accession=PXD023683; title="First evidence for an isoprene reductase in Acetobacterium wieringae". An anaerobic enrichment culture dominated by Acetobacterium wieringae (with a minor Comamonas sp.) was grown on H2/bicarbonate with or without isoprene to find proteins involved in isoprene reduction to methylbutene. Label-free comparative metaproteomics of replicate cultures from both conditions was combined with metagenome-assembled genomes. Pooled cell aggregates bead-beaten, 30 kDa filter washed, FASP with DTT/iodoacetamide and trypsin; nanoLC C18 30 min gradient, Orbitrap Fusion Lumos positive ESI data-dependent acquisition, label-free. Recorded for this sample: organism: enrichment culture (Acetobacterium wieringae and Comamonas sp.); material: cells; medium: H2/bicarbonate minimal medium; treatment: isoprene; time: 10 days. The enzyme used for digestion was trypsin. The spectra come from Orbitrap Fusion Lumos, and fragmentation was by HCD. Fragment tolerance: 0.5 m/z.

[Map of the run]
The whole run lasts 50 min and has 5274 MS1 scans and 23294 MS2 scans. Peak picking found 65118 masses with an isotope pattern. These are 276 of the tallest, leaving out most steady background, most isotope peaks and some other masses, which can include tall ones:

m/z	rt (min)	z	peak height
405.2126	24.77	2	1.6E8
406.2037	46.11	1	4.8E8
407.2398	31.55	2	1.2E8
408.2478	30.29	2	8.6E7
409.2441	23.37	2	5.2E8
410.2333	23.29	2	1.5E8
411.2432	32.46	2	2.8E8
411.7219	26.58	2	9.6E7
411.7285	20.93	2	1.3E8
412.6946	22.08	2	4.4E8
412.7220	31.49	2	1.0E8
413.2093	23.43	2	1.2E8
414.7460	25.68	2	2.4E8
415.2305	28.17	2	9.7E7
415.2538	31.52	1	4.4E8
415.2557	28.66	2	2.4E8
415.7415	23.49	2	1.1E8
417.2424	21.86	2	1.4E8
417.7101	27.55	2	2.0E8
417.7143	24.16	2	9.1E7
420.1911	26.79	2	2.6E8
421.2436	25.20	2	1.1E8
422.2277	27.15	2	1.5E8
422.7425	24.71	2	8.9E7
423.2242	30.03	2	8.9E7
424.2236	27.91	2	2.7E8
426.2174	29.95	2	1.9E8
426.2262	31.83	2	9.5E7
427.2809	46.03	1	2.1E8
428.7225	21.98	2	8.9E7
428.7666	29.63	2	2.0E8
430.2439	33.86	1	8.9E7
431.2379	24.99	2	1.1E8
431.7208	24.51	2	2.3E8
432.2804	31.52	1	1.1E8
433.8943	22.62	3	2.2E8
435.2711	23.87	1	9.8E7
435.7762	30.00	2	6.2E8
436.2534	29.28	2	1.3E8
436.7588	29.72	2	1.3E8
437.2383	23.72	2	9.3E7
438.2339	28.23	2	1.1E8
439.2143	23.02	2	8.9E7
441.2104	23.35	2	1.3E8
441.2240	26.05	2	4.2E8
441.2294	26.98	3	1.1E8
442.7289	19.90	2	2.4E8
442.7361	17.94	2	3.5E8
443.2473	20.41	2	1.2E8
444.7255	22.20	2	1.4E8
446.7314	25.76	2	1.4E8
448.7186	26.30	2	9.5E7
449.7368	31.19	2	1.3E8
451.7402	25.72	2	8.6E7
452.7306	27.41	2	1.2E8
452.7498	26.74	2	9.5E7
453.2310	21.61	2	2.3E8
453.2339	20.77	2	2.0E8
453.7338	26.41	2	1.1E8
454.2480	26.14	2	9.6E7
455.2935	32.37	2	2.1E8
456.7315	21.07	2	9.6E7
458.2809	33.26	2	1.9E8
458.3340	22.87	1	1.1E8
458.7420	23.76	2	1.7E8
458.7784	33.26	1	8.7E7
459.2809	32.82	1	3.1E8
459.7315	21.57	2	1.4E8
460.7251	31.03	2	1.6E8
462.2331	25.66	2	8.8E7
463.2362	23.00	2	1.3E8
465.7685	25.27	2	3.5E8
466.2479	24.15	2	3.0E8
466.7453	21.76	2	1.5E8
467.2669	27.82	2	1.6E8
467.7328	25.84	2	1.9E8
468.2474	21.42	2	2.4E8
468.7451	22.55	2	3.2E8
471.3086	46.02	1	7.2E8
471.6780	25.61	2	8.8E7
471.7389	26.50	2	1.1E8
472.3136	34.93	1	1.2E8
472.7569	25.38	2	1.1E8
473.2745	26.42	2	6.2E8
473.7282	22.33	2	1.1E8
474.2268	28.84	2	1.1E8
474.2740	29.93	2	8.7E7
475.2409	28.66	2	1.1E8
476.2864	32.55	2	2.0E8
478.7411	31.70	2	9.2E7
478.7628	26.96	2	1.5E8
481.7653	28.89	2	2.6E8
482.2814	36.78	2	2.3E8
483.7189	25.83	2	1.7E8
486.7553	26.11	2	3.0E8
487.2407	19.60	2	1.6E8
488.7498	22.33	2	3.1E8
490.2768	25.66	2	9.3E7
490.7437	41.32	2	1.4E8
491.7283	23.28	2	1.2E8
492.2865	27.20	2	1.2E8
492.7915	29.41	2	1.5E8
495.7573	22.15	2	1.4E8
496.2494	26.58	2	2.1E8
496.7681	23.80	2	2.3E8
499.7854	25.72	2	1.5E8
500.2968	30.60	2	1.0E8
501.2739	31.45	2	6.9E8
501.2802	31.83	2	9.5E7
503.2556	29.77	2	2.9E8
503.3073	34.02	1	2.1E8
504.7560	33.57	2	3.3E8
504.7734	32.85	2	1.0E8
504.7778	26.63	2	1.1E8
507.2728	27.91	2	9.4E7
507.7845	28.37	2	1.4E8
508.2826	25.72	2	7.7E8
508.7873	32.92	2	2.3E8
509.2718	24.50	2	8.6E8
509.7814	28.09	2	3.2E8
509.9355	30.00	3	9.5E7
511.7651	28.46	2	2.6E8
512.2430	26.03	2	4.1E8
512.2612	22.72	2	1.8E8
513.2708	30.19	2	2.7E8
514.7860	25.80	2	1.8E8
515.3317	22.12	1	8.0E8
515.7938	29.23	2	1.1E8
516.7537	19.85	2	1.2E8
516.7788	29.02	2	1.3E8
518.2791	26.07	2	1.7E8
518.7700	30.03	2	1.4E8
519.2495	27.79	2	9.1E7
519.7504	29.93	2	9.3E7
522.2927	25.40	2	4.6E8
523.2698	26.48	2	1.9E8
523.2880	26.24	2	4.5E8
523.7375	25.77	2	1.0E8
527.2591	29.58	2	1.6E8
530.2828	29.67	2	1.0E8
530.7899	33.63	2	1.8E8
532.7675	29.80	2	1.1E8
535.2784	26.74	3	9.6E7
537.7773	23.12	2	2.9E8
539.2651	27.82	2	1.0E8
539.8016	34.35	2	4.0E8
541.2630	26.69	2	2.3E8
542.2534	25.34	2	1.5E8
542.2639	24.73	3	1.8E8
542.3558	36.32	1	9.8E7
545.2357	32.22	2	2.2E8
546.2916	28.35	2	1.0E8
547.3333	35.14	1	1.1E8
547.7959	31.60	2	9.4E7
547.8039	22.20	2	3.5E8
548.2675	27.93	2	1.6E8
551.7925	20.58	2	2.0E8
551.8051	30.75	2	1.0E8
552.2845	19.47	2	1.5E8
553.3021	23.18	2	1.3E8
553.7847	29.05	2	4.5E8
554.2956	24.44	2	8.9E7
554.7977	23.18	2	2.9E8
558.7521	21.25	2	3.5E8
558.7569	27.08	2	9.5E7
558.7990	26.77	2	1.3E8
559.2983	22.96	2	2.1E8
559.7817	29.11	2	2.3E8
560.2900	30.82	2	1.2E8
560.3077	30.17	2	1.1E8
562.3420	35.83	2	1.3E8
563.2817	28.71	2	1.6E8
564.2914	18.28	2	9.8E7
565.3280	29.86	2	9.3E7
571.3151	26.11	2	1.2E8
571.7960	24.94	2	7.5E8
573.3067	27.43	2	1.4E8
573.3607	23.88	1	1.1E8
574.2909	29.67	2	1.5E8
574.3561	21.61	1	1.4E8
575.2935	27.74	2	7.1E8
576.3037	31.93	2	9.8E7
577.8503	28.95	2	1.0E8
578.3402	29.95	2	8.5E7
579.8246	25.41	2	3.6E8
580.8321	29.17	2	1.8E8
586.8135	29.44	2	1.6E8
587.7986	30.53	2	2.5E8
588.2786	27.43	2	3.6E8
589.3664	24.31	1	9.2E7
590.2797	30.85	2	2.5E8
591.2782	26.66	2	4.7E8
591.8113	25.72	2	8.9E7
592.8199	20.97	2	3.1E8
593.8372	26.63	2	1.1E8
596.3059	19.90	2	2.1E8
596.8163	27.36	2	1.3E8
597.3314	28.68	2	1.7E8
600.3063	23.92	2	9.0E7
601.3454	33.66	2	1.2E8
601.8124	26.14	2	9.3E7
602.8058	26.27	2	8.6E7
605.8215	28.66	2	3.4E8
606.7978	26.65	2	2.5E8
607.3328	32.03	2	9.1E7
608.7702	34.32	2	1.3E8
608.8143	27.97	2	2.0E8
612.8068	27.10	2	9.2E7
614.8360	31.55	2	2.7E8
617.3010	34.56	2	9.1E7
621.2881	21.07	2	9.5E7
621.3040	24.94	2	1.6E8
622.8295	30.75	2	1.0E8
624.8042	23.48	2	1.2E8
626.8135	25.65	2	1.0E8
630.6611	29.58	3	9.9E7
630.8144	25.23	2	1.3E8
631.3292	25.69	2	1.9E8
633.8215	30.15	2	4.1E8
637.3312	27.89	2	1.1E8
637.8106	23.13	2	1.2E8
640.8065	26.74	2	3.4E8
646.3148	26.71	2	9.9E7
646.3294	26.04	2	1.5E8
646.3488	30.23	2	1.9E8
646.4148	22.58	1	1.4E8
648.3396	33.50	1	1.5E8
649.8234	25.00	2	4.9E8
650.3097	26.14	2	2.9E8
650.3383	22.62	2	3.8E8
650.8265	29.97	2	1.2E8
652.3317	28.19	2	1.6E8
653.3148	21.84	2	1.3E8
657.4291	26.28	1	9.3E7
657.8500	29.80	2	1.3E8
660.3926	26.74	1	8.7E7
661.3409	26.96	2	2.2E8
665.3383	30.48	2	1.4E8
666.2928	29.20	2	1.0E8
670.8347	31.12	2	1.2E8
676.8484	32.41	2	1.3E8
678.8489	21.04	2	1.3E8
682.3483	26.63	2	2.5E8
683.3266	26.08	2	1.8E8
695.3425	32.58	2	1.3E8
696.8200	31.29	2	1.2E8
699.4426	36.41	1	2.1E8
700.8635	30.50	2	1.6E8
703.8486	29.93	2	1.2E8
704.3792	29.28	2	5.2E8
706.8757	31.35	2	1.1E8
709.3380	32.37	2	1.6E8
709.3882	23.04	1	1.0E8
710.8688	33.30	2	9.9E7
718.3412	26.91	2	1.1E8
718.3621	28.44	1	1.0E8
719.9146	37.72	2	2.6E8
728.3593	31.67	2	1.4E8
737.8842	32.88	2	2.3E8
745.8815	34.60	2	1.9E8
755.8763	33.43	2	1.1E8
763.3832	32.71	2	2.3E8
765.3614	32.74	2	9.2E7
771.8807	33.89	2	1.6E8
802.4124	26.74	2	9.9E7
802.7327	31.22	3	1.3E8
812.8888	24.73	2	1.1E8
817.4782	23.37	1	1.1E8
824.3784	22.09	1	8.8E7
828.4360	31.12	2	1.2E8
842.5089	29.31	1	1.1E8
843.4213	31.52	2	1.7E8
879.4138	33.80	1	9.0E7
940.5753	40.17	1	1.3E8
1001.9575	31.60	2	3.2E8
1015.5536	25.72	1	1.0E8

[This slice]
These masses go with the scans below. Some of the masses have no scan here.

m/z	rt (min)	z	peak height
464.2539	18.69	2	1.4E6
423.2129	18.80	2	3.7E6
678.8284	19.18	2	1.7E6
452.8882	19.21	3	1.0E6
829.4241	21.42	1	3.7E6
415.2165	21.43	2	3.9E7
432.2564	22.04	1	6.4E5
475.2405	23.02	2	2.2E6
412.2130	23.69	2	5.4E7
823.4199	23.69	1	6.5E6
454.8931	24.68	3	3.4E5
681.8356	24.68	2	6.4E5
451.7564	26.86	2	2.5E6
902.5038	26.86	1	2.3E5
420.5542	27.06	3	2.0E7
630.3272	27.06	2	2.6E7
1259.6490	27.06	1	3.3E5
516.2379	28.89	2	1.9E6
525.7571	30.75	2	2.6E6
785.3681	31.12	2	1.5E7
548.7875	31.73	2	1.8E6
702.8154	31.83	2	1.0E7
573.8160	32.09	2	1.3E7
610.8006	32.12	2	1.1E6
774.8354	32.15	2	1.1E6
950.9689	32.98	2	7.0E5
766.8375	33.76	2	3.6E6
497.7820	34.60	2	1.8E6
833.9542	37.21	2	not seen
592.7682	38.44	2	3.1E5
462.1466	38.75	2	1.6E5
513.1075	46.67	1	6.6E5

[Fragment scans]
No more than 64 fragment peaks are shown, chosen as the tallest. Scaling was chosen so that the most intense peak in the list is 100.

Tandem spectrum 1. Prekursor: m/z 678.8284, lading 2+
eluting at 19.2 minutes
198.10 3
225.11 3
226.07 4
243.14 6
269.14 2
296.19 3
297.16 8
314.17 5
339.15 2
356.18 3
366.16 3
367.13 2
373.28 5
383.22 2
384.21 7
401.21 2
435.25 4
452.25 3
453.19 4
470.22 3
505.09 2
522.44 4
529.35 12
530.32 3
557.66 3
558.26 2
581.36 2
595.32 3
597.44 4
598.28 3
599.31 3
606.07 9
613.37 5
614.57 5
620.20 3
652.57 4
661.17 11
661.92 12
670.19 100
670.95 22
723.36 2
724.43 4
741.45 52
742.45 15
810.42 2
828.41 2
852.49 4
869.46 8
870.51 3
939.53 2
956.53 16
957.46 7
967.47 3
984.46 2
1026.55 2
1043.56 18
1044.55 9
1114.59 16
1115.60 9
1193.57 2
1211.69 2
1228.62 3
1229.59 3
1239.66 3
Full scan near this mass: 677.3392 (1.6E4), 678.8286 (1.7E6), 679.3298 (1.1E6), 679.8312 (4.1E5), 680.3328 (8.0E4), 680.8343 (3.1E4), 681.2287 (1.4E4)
Explained peaks:
529.35,y4+
741.45,y6+
869.46,y7+
435.25,y7++
956.53,y8+
1043.56,y9+
522.44,y9++
1114.59,y10+
1228.62,y11+
243.14,b2+
314.17,b3+
401.21,b4+
828.41,b8+
984.46,b9+
356.18,y3-NH3+
723.36,y6-H2O+
724.43,y6-NH3+
852.49,y7-NH3+
939.53,y8-NH3+
1026.55,y9-NH3+
1211.69,y11-NH3+
225.11,b2-H2O+
226.07,b2-NH3+
296.19,b3-H2O+
297.16,b3-NH3+
383.22,b4-H2O+
384.21,b4-NH3+
470.22,b5-H2O+
599.31,b6-NH3+
810.42,b8-H2O+
967.47,b9-NH3+
1193.57,b11-NH3+
606.07,y11-H2O++ or b11++
670.19,precursor-H2O++
530.32,y4+ isotope
742.45,y6+ isotope
870.51,y7+ isotope
957.46,y8+ isotope
1044.55,y9+ isotope
1115.60,y10+ isotope
1229.59,y11+ isotope
Best candidate: QNASSQPDRPEK, probability 99%

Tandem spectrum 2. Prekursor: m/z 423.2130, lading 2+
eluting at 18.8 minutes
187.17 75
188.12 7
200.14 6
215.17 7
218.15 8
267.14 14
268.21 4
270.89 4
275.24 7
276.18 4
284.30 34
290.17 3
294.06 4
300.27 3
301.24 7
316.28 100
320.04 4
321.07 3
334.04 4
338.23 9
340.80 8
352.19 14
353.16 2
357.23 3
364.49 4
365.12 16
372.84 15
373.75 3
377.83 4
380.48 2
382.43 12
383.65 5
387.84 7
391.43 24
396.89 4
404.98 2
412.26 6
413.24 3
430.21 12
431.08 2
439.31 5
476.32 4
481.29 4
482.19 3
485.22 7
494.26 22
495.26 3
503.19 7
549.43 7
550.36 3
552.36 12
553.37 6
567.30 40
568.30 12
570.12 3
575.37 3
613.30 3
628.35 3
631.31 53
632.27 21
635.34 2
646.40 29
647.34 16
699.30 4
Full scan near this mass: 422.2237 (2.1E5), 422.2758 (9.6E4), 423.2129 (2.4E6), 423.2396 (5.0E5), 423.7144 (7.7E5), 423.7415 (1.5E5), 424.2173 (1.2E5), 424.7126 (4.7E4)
Explained peaks:
365.12,y3+
494.26,y4+
631.31,y5+
316.28,y5++
372.84,y6++
215.17,b2+
352.19,b3+
481.29,b4+
552.36,b5+
699.30,b6+
476.32,y4-H2O+
613.30,y5-H2O+
187.17,a2+
353.16,b3+ isotope
495.26,y4+ isotope
553.37,b5+ isotope
632.27,y5+ isotope
Best candidate: TLHEAM(+15.99)K, probability 99%

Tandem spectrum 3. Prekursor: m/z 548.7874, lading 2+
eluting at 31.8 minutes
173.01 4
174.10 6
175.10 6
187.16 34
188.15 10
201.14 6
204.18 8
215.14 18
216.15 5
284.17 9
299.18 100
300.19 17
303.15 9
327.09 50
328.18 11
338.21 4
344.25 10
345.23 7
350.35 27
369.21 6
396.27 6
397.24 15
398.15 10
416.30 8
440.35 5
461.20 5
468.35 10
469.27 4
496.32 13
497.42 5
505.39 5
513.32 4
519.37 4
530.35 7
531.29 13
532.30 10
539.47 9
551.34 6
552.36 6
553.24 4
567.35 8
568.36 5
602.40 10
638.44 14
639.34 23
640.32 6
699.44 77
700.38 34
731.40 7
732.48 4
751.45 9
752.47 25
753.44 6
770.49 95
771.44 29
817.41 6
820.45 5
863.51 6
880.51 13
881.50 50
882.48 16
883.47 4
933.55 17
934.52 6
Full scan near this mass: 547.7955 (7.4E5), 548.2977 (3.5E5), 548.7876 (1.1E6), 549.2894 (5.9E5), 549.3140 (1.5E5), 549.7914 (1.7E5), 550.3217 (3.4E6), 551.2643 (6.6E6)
Explained peaks:
204.18,y2+
303.15,y3+
416.30,y4+
531.29,y5+
602.40,y6+
699.44,y7+
350.35,y7++
770.49,y8+
933.55,y9+
327.09,b2+
187.16,y2-NH3+
513.32,y5-H2O+
752.47,y8-H2O+
299.18,a2+
700.38,y7+ isotope
771.44,y8+ isotope
934.52,y9+ isotope
Best candidate: YYAPADLVGK, probability 99%

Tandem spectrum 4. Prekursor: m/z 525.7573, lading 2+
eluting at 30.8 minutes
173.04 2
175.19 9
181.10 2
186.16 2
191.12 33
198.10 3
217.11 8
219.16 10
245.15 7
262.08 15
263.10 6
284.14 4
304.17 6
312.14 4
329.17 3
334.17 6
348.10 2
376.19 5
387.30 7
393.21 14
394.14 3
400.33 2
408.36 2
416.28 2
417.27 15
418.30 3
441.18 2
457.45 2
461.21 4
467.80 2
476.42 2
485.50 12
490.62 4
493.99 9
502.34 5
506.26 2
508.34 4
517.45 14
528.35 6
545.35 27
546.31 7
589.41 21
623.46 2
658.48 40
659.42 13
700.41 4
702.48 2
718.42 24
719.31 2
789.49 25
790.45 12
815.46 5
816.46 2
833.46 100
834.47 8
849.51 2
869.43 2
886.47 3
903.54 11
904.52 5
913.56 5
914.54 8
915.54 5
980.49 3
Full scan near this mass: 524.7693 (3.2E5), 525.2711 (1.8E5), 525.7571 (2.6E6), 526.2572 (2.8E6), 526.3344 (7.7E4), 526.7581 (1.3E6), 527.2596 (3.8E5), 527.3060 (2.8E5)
Explained peaks:
175.19,y1+
304.17,y2+
417.27,y3+
545.35,y4+
658.48,y5+
789.49,y6+
903.54,y7+
262.08,b2+
393.21,b3+
506.26,b4+
400.33,y3-NH3+
528.35,y4-NH3+
886.47,y7-NH3+
245.15,b2-NH3+
376.19,b3-NH3+
394.14,b3+ isotope
418.30,y3+ isotope
546.31,y4+ isotope
659.42,y5+ isotope
790.45,y6+ isotope
904.52,y7+ isotope
Best candidate: M(+15.99)NMLQLER, probability 99%

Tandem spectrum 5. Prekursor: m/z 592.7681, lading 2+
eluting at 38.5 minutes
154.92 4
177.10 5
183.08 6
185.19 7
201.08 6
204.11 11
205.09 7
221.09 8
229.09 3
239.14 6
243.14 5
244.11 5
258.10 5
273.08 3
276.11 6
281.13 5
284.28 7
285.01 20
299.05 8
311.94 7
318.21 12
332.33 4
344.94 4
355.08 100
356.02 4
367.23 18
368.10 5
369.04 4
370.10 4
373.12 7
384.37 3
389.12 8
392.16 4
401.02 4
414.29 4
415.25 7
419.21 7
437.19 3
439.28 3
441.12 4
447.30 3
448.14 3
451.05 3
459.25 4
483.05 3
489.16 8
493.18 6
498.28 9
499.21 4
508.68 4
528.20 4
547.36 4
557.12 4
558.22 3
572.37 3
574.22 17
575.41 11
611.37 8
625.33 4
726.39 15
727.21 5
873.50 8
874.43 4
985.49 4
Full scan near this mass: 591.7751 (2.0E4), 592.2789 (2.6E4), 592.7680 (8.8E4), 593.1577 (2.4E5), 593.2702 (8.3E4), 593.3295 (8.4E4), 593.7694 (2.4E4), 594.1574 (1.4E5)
Explained peaks:
204.11,y2+
367.23,y3+
498.28,y4+
611.37,y5+
726.39,y6+
873.50,y7+
183.08,b2+
459.25,b4+
574.22,b5+
355.08,y6-H2O++
985.49,y8-NH3+
441.12,b4-H2O+
368.10,y3+ isotope
499.21,y4+ isotope
727.21,y6+ isotope
874.43,y7+ isotope
Best candidate: (-17.03)-QAEFDIMYGK, probability 99%

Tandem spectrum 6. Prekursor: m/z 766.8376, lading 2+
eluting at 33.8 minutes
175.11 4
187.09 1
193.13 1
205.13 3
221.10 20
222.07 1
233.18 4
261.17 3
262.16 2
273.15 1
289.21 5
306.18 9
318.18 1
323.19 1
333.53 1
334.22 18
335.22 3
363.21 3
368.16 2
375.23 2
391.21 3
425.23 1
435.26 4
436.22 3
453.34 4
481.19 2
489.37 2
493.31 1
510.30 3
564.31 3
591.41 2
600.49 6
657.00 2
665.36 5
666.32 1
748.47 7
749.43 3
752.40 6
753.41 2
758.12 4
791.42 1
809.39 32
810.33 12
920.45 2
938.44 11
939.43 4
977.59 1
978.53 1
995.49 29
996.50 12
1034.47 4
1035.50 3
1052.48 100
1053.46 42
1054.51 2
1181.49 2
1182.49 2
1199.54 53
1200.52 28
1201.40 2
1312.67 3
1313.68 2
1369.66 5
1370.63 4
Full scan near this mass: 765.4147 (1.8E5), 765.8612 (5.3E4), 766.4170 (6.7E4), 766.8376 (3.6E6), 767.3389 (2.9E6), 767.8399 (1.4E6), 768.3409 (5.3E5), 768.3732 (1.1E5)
Explained peaks:
175.11,y1+
435.26,y3+
564.31,y4+
665.36,y5+
752.40,y6+
809.39,y7+
938.44,y8+
995.49,y9+
1052.48,y10+
1199.54,y11+
600.49,y11++
1312.67,y12+
1369.66,y13+
221.10,b2+
334.22,b3+
289.21,y2-NH3+
791.42,y7-H2O+
920.45,y8-H2O+
1034.47,y10-H2O+
1181.49,y11-H2O+
193.13,a2+
453.34,a4+
510.30,a5+
306.18,y2+ or a3+
666.32,y5+ isotope
810.33,y7+ isotope
939.43,y8+ isotope
996.50,y9+ isotope
1053.46,y10+ isotope
1200.52,y11+ isotope
1313.68,y12+ isotope
1370.63,y13+ isotope
Best candidate: YGLFGGEGSTEEMR, probability 99%

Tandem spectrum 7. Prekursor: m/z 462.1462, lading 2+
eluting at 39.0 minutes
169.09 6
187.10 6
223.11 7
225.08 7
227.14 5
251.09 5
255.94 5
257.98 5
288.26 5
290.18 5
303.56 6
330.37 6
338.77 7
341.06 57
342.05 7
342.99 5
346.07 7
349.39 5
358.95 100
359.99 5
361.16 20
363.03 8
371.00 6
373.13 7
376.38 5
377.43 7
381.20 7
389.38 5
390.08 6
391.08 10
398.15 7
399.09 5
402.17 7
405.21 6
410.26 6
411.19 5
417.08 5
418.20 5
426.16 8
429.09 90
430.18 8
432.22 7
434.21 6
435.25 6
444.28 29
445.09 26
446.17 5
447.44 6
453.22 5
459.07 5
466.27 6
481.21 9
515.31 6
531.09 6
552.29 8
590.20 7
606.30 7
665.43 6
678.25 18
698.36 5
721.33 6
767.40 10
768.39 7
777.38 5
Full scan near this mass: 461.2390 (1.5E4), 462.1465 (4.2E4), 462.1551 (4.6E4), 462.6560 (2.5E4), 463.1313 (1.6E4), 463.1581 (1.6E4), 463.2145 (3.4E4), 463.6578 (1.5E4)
Explained peaks: no ion series assigned
Best candidate: none found

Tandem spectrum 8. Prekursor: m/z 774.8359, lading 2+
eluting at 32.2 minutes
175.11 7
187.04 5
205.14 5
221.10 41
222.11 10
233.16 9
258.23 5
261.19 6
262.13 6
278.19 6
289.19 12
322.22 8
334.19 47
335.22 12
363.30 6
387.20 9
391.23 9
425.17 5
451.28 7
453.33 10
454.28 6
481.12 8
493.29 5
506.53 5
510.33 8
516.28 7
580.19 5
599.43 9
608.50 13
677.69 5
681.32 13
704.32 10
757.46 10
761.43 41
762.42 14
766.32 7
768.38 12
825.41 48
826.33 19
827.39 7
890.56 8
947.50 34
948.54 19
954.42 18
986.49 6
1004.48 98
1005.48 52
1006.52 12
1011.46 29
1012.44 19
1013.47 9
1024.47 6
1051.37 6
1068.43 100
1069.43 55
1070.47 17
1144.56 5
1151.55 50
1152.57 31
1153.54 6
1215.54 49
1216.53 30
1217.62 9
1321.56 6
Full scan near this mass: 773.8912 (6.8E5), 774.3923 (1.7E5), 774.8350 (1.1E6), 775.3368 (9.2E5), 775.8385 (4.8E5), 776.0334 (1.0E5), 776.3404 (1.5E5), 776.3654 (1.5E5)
Relative to scan 6, the neutral mass is about 16.00 Da heavier. Recurring here: scan 6's b2+, b3+ and y1+. Moved by the same mass: that scan's y3+ to 451.28, y4+ to 580.19, y5+ to 681.32, y6+ to 768.38, y7+ to 825.41.
Explained peaks:
175.11,y1+
322.22,y2+
451.28,y3+
580.19,y4+
681.32,y5+
768.38,y6+
825.41,y7+
954.42,y8+
1011.46,y9+
506.53,y9++
1068.43,y10+
1215.54,y11+
608.50,y11++
221.10,b2+
334.19,b3+
1051.37,y10-NH3+
599.43,y11-H2O++
453.33,a4+
510.33,a5+
826.33,y7+ isotope
1012.44,y9+ isotope
1069.43,y10+ isotope
1216.53,y11+ isotope
Best candidate: YGLFGGEGSTEEM(+15.99)R, probability 99%

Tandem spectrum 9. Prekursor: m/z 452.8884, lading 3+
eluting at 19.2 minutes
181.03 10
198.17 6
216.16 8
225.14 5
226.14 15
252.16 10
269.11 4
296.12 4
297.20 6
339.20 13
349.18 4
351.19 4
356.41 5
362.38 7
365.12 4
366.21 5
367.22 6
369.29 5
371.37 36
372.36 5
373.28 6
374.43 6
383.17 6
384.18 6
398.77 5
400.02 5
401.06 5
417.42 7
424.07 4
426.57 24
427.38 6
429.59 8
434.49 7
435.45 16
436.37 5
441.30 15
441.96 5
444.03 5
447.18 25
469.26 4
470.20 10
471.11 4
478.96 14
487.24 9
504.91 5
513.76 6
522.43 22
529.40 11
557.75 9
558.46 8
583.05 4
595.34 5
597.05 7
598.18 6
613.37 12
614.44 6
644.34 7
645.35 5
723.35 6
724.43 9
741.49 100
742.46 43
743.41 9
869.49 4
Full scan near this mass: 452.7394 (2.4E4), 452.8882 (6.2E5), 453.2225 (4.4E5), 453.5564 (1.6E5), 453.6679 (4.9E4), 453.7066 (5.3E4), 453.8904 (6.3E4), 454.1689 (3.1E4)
Same neutral mass as scan 1, in a different charge state and at about the same time. The peaks in common include scan 1's y4+, y6+, y7+, y7++ and y9++.
Explained peaks:
529.40,y4+
644.34,y5+
741.49,y6+
371.37,y6++
869.49,y7+
435.45,y7++
478.96,y8++
522.43,y9++
557.75,y10++
724.43,y6-NH3+
225.14,b2-H2O+
226.14,b2-NH3+
296.12,b3-H2O+
383.17,b4-H2O+
447.18,precursor-H2O+++
742.46,y6+ isotope
Best candidate: QNASSQPDRPEK, probability 99%

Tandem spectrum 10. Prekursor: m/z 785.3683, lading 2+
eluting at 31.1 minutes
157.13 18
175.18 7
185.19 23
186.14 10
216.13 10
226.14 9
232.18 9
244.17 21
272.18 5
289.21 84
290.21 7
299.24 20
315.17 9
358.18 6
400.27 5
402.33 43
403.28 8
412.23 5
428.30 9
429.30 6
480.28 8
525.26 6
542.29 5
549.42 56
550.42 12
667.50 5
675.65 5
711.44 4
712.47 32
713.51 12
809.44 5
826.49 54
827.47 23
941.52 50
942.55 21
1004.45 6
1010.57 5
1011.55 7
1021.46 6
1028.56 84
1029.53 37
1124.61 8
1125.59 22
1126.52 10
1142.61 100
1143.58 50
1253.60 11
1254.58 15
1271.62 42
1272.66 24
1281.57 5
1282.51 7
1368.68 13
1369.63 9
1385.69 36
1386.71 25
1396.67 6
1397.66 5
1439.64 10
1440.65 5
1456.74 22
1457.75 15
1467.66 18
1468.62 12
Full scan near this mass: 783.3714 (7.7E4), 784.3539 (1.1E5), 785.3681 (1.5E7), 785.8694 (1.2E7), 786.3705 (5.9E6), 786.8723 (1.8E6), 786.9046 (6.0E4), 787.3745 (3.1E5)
Explained peaks:
175.18,y1+
232.18,y2+
289.21,y3+
402.33,y4+
549.42,y5+
712.47,y6+
826.49,y7+
941.52,y8+
1028.56,y9+
1142.61,y10+
1271.62,y11+
1385.69,y12+
1456.74,y13+
185.19,b2+
299.24,b3+
428.30,b4+
542.29,b5+
1021.46,b9+
1281.57,b11+
272.18,y3-NH3+
809.44,y7-NH3+
1010.57,y9-H2O+
1011.55,y9-NH3+
1124.61,y10-H2O+
1125.59,y10-NH3+
1253.60,y11-H2O+
1254.58,y11-NH3+
1368.68,y12-NH3+
1439.64,y13-NH3+
525.26,b5-NH3+
1004.45,b9-NH3+
400.27,a4+
157.13,y1-H2O+ or a2+
403.28,y4+ isotope
550.42,y5+ isotope
713.51,y6+ isotope
827.47,y7+ isotope
942.55,y8+ isotope
1029.53,y9+ isotope
1126.52,y10-NH3+ isotope
1143.58,y10+ isotope
1272.66,y11+ isotope
1369.63,y12-NH3+ isotope
1386.71,y12+ isotope
1440.65,y13-NH3+ isotope
1457.75,y13+ isotope
Best candidate: IANENSDNYFIGGR, probability 99%

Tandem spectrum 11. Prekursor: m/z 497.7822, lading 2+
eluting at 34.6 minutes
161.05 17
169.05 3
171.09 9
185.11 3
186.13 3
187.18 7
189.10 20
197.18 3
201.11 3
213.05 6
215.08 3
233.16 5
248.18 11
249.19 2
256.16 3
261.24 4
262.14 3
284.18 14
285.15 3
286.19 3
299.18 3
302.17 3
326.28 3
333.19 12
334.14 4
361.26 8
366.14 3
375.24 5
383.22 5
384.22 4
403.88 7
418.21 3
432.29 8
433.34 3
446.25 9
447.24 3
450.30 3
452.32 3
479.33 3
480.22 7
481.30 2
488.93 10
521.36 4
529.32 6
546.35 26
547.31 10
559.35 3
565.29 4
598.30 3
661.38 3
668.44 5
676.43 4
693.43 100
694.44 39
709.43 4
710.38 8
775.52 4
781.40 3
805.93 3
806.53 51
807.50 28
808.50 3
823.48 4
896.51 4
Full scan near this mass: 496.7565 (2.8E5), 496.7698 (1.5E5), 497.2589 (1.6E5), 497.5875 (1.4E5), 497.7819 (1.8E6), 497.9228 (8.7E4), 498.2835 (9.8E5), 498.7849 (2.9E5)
Explained peaks:
248.18,y2+
361.26,y3+
432.29,y4+
546.35,y5+
693.43,y6+
806.53,y7+
189.10,b2+
302.17,b3+
529.32,y5-NH3+
676.43,y6-NH3+
171.09,b2-H2O+
284.18,b3-H2O+
161.05,a2+
488.93,precursor-H2O++
433.34,y4+ isotope
547.31,y5+ isotope
694.44,y6+ isotope
807.50,y7+ isotope
Best candidate: STIFNALTK, probability 95%

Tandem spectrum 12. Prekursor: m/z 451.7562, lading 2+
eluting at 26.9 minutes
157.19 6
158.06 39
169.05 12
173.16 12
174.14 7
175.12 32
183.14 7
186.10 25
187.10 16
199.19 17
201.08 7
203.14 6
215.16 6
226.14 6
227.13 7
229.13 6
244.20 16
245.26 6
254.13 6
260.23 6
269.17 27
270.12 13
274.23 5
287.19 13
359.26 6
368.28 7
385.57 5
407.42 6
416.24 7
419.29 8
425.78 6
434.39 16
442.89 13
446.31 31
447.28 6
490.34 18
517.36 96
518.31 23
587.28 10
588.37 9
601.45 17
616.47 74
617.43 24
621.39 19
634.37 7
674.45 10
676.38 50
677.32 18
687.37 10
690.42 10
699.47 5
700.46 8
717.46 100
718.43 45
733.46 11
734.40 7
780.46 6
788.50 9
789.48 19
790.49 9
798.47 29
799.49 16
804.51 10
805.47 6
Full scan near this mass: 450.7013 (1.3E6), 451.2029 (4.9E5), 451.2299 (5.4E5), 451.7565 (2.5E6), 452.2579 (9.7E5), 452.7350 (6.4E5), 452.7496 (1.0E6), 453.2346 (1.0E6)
Explained peaks:
175.12,y1+
359.26,y3+
446.31,y4+
517.36,y5+
616.47,y6+
717.46,y7+
788.50,y8+
186.10,b2+
287.19,b3+
157.19,y1-H2O+
229.13,y2-NH3+
699.47,y7-H2O+
169.05,b2-NH3+
269.17,b3-H2O+
368.28,b4-H2O+
158.06,a2+
442.89,precursor-H2O++
447.28,y4+ isotope
518.31,y5+ isotope
617.43,y6+ isotope
718.43,y7+ isotope
Best candidate: NATVASLAR, probability 99%

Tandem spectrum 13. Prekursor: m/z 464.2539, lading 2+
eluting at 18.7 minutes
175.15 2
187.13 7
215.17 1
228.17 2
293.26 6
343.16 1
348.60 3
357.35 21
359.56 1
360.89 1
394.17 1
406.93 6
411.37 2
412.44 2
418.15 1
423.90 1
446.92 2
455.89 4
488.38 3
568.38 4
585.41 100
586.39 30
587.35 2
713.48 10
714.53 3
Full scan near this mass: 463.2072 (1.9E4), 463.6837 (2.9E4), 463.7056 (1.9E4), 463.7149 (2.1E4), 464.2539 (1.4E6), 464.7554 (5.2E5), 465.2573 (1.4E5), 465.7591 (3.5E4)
Explained peaks:
175.15,y1+
488.38,y4+
585.41,y5+
293.26,y5++
713.48,y6+
357.35,y6++
406.93,y7++
215.17,b2+
568.38,y5-NH3+
187.13,a2+
586.39,y5+ isotope
714.53,y6+ isotope
Best candidate: DVKPANQR, probability 85%; else ERGLEPAR, probability 10%

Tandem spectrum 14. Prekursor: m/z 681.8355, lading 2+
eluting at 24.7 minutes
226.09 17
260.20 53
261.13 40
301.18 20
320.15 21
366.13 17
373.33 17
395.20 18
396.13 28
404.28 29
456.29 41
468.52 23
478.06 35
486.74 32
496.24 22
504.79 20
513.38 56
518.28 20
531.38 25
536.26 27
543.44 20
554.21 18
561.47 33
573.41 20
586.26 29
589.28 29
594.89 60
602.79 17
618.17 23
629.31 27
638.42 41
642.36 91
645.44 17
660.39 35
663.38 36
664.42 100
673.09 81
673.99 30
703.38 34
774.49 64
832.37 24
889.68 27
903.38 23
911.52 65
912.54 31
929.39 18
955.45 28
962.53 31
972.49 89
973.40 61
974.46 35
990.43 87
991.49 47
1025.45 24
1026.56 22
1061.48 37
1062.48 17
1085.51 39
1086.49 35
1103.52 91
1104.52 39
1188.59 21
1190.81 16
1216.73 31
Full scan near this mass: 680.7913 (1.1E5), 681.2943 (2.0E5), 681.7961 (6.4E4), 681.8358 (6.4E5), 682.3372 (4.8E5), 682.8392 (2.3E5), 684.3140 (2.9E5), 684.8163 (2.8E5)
Explained peaks:
260.20,y2+
373.33,y3+
531.38,y5+
660.39,y6+
774.49,y7+
911.52,y8+
456.29,y8++
1025.45,y9+
1188.59,y10+
594.89,y10++
638.42,y11++
589.28,b5+
703.38,b6+
832.37,b7+
990.43,b9+
1103.52,b10+
1216.73,b11+
320.15,b3-H2O+
1085.51,b10-H2O+
513.38,y9++ or y5-H2O+
673.09,precursor-H2O++
912.54,y8+ isotope
991.49,b9+ isotope
1104.52,b10+ isotope
Best candidate: SSYNHNEGTIIK, probability 99%

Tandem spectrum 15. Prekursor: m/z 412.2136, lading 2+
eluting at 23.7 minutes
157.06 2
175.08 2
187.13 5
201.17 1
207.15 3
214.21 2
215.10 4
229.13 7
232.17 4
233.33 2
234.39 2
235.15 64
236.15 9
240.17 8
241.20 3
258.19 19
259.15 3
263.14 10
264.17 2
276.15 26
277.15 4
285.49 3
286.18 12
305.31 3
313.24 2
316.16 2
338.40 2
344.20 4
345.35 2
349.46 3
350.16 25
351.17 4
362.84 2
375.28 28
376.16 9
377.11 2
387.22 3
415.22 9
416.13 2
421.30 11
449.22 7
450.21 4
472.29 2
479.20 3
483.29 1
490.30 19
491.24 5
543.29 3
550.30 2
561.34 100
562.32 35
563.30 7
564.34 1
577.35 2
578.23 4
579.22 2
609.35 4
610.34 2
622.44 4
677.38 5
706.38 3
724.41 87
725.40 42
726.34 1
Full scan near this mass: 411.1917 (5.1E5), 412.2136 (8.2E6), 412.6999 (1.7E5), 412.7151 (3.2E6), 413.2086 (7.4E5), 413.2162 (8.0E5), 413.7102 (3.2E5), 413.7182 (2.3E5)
Explained peaks:
276.15,y2+
375.28,y3+
490.30,y4+
561.34,y5+
724.41,y6+
263.14,b2+
449.22,b4+
677.38,b6+
258.19,y2-H2O+
543.29,y5-H2O+
706.38,y6-H2O+
235.15,a2+
376.16,y3+ isotope
491.24,y4+ isotope
562.32,y5+ isotope
725.40,y6+ isotope
Best candidate: VYADVEK, probability 95%

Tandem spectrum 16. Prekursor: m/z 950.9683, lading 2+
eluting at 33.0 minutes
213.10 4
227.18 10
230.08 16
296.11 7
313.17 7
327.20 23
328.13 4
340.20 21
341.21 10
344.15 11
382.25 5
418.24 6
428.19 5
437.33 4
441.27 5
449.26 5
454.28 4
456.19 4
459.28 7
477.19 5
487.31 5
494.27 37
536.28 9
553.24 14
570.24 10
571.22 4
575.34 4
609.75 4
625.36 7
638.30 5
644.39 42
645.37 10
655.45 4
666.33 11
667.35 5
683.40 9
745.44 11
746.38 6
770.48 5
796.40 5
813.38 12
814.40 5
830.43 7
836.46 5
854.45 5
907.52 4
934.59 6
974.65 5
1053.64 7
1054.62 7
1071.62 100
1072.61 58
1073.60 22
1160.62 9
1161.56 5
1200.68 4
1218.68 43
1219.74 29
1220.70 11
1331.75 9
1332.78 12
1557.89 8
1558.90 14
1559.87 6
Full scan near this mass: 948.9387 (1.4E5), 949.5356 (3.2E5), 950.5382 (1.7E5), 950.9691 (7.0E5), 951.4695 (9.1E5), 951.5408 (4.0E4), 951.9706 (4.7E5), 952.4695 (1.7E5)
Explained peaks:
418.24,y4+
644.39,y6+
745.44,y7+
437.33,y8++
974.65,y9+
1071.62,y10+
536.28,y10++
1218.68,y11+
609.75,y11++
1331.75,y12+
1557.89,y14+
836.46,y15++
230.08,b2+
344.15,b3+
441.27,b4+
570.24,b5+
683.40,b6+
830.43,b7+
1053.64,y10-H2O+
1200.68,y11-H2O+
770.48,y14-H2O++
213.10,b2-NH3+
327.20,b3-NH3+
553.24,b5-NH3+
666.33,b6-NH3+
813.38,b7-NH3+
655.45,a6+
571.22,b5+ isotope
645.37,y6+ isotope
667.35,b6-NH3+ isotope
746.38,y7+ isotope
814.40,b7-NH3+ isotope
1072.61,y10+ isotope
1219.74,y11+ isotope
Best candidate: NDNPELFPTQTPETVAK, probability 99%

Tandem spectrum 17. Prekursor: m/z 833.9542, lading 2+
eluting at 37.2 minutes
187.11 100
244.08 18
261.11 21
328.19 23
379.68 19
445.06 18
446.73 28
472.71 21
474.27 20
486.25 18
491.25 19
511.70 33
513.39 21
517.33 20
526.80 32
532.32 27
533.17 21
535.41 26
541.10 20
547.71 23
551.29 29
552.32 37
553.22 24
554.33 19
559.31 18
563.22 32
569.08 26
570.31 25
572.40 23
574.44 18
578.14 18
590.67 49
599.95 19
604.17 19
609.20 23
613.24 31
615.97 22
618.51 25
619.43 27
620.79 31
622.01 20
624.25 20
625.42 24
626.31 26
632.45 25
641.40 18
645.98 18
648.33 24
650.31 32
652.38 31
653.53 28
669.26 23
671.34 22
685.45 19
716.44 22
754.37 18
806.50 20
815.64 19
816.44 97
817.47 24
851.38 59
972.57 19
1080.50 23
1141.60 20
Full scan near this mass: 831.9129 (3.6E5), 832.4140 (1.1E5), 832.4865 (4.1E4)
Explained peaks: no ion series assigned
Best candidate: no peptide assigned

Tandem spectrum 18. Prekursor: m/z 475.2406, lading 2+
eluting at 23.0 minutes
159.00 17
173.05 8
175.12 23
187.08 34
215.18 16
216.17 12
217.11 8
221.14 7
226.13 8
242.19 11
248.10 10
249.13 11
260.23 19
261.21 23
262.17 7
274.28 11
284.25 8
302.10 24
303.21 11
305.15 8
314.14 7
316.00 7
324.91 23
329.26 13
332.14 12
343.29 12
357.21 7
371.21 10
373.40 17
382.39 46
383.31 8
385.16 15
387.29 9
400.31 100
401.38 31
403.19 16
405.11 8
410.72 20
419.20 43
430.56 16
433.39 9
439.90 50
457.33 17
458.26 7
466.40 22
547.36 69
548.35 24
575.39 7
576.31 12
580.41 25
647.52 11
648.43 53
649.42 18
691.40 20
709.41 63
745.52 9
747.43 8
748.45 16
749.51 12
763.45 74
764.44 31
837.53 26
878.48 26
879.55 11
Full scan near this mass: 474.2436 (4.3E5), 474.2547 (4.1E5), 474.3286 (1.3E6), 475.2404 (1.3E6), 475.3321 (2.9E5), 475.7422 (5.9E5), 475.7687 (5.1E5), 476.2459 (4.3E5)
Explained peaks:
175.12,y1+
303.21,y2+
400.31,y3+
547.36,y4+
648.43,y5+
324.91,y5++
763.45,y6+
878.48,y7+
439.90,y7++
187.08,b2+
302.10,b3+
403.19,b4+
385.16,b4-H2O+
747.43,a7+
274.28,y4++ or a3+
382.39,y6++ or y3-H2O+
466.40,precursor-H2O++
401.38,y3+ isotope
548.35,y4+ isotope
649.42,y5+ isotope
764.44,y6+ isotope
879.55,y7+ isotope
Best candidate: ADDTFPKR, probability 99%

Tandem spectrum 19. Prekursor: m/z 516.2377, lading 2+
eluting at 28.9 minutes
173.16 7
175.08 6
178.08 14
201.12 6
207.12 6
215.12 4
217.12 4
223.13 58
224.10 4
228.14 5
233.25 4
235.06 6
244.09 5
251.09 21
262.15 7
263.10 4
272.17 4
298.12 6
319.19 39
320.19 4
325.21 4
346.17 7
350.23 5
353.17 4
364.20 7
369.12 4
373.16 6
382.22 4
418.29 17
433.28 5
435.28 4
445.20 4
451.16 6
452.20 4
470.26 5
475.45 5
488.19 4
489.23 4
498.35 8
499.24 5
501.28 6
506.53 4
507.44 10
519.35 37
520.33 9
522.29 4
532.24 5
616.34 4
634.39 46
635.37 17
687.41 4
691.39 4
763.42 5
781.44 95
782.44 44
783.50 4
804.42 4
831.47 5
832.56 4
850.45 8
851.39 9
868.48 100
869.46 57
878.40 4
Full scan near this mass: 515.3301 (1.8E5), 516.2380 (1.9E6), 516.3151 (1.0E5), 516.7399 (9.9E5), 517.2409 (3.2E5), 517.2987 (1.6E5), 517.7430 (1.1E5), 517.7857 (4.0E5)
Explained peaks:
262.15,y2+
319.19,y3+
418.29,y4+
519.35,y5+
634.39,y6+
781.44,y7+
868.48,y8+
251.09,b2+
501.28,y5-H2O+
616.34,y6-H2O+
763.42,y7-H2O+
850.45,y8-H2O+
851.39,y8-NH3+
223.13,a2+
507.44,precursor-H2O++
520.33,y5+ isotope
635.37,y6+ isotope
782.44,y7+ isotope
869.46,y8+ isotope
Best candidate: YSFDTVGDK, probability 99%

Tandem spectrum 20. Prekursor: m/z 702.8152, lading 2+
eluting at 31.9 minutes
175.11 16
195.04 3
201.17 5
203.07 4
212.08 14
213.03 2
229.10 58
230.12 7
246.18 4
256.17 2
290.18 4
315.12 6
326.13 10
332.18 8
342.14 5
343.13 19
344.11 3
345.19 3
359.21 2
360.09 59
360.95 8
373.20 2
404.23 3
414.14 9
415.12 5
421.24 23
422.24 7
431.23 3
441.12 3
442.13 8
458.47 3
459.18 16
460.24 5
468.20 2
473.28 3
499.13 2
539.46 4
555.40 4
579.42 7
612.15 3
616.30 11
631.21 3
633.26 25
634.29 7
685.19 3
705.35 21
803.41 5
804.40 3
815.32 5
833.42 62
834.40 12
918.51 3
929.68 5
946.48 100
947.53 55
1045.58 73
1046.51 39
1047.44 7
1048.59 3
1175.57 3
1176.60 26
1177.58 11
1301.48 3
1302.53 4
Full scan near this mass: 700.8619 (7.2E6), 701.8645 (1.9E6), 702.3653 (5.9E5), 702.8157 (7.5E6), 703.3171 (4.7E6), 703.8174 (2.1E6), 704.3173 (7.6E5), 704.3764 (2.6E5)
Explained peaks:
175.11,y1+
290.18,y2+
421.24,y3+
633.26,y5+
833.42,y7+
946.48,y8+
1045.58,y9+
1176.60,y10+
229.10,b2+
360.09,b3+
459.18,b4+
404.23,y3-NH3+
616.30,y5-NH3+
815.32,y7-H2O+
212.08,b2-NH3+
342.14,b3-H2O+
343.13,b3-NH3+
441.12,b4-H2O+
442.13,b4-NH3+
555.40,b5-NH3+
201.17,a2+
332.18,a3+
431.23,a4+
360.95,b3+ isotope
422.24,y3+ isotope
460.24,b4+ isotope
634.29,y5+ isotope
834.40,y7+ isotope
947.53,y8+ isotope
1046.51,y9+ isotope
1177.58,y10+ isotope
Best candidate: NNMVIEAPDMDR, probability 99%

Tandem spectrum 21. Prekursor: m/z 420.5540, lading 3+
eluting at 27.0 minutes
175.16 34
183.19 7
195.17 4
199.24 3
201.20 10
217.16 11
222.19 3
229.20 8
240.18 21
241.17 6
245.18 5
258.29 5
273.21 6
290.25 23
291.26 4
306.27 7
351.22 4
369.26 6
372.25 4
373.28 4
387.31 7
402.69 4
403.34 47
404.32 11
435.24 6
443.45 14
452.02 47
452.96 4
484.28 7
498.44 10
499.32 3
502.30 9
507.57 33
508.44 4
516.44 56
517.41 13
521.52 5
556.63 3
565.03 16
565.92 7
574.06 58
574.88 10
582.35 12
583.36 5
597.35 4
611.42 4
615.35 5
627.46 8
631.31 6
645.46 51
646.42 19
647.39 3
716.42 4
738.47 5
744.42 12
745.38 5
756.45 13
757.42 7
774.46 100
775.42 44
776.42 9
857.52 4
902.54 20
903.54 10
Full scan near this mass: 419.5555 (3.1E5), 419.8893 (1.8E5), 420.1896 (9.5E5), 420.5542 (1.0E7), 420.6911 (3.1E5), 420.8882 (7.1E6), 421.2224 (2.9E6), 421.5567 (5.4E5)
Explained peaks:
175.16,y1+
290.25,y2+
403.34,y3+
645.46,y5+
774.46,y6+
902.54,y7+
452.02,y7++
574.06,y9++
229.20,b2+
615.35,b5+
744.42,b6+
857.52,b7+
273.21,y2-NH3+
498.44,y4-H2O+
627.46,y5-H2O+
756.45,y6-H2O+
565.03,y9-H2O++
597.35,b5-H2O+
201.20,a2+
516.44,y4+ or y8++
404.32,y3+ isotope
646.42,y5+ isotope
745.38,b6+ isotope
775.42,y6+ isotope
903.54,y7+ isotope
Best candidate: LDEKEELIDR, probability 99%

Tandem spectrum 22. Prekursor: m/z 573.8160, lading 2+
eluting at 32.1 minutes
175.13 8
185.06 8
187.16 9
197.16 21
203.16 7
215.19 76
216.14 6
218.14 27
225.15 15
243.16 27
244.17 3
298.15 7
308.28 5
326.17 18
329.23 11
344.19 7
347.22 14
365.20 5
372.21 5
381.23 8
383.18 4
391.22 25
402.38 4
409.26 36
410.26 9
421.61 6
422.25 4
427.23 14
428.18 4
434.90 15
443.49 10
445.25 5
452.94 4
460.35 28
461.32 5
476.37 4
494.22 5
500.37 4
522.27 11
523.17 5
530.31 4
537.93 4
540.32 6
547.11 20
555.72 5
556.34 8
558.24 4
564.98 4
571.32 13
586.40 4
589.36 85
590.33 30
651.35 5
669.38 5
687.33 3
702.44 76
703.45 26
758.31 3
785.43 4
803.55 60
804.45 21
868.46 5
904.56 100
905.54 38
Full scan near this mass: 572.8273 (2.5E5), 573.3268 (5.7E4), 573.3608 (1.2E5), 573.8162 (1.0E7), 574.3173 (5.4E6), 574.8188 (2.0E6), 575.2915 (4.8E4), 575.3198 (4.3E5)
Explained peaks:
218.14,y2+
347.22,y3+
460.35,y4+
589.36,y5+
702.44,y6+
803.55,y7+
402.38,y7++
904.56,y8+
452.94,y8++
243.16,b2+
344.19,b3+
445.25,b4+
558.24,b5+
687.33,b6+
329.23,y3-H2O+
571.32,y5-H2O+
785.43,y7-H2O+
225.15,b2-H2O+
326.17,b3-H2O+
427.23,b4-H2O+
540.32,b5-H2O+
669.38,b6-H2O+
215.19,a2+
530.31,a5+
564.98,precursor-H2O++
428.18,b4-H2O+ isotope
461.32,y4+ isotope
590.33,y5+ isotope
703.45,y6+ isotope
804.45,y7+ isotope
905.54,y8+ isotope
Best candidate: ELTTIELEAK, probability 99%

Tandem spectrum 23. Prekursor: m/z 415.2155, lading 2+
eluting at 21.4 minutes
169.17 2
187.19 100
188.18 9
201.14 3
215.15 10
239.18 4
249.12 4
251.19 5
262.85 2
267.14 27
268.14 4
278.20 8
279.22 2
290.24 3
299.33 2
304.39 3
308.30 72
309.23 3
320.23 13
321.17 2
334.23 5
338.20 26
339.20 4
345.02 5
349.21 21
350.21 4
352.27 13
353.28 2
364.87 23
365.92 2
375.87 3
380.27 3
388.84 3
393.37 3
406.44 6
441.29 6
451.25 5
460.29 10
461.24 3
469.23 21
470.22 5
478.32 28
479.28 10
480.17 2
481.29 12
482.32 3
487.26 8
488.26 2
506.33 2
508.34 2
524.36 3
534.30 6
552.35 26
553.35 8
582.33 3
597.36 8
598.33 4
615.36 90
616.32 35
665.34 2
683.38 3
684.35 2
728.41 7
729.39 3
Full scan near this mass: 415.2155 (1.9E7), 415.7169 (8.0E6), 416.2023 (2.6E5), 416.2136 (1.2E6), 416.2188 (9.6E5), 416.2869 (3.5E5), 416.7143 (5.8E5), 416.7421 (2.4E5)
Against scan 2, the neutral mass is about 16.00 Da lighter. Shared peaks include that scan's b2+, b3+, b4+ and b5+. Shifted by that mass, divided by the ion's charge: scan 2's b6+ to 683.38, y3+ to 349.21, y4+ to 478.32, y5+ to 615.36, y5++ to 308.30.
Explained peaks:
278.20,y2+
349.21,y3+
478.32,y4+
615.36,y5+
308.30,y5++
728.41,y6+
364.87,y6++
215.15,b2+
352.27,b3+
481.29,b4+
552.35,b5+
683.38,b6+
460.29,y4-H2O+
597.36,y5-H2O+
334.23,b3-H2O+
534.30,b5-H2O+
665.34,b6-H2O+
187.19,a2+
524.36,a5+
350.21,y3+ isotope
353.28,b3+ isotope
479.28,y4+ isotope
482.32,b4+ isotope
553.35,b5+ isotope
616.32,y5+ isotope
729.39,y6+ isotope
Best candidate: TLHEAMK, probability 99%

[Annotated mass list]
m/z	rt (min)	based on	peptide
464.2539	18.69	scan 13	DVKPANQR
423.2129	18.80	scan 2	TLHEAM(+15.99)K
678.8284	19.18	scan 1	QNASSQPDRPEK
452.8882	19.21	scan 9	QNASSQPDRPEK
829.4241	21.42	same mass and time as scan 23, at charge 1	TLHEAMK
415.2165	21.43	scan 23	TLHEAMK
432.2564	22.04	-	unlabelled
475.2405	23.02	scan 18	ADDTFPKR
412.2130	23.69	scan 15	VYADVEK
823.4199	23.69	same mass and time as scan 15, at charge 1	VYADVEK
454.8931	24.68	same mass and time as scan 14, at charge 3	SSYNHNEGTIIK
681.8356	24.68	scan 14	SSYNHNEGTIIK
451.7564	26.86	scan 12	NATVASLAR
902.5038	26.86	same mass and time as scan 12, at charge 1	NATVASLAR
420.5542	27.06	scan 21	LDEKEELIDR
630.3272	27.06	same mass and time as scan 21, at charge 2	LDEKEELIDR
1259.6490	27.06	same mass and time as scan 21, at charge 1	LDEKEELIDR
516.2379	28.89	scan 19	YSFDTVGDK
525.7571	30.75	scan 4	M(+15.99)NMLQLER
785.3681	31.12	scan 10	IANENSDNYFIGGR
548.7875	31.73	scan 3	YYAPADLVGK
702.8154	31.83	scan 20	NNMVIEAPDMDR
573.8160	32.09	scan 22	ELTTIELEAK
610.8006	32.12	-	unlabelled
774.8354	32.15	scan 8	YGLFGGEGSTEEM(+15.99)R
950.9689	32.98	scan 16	NDNPELFPTQTPETVAK
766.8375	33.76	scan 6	YGLFGGEGSTEEMR
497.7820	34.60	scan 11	STIFNALTK
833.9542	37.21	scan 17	unlabelled
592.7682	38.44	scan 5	(-17.03)-QAEFDIMYGK
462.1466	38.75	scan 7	unlabelled
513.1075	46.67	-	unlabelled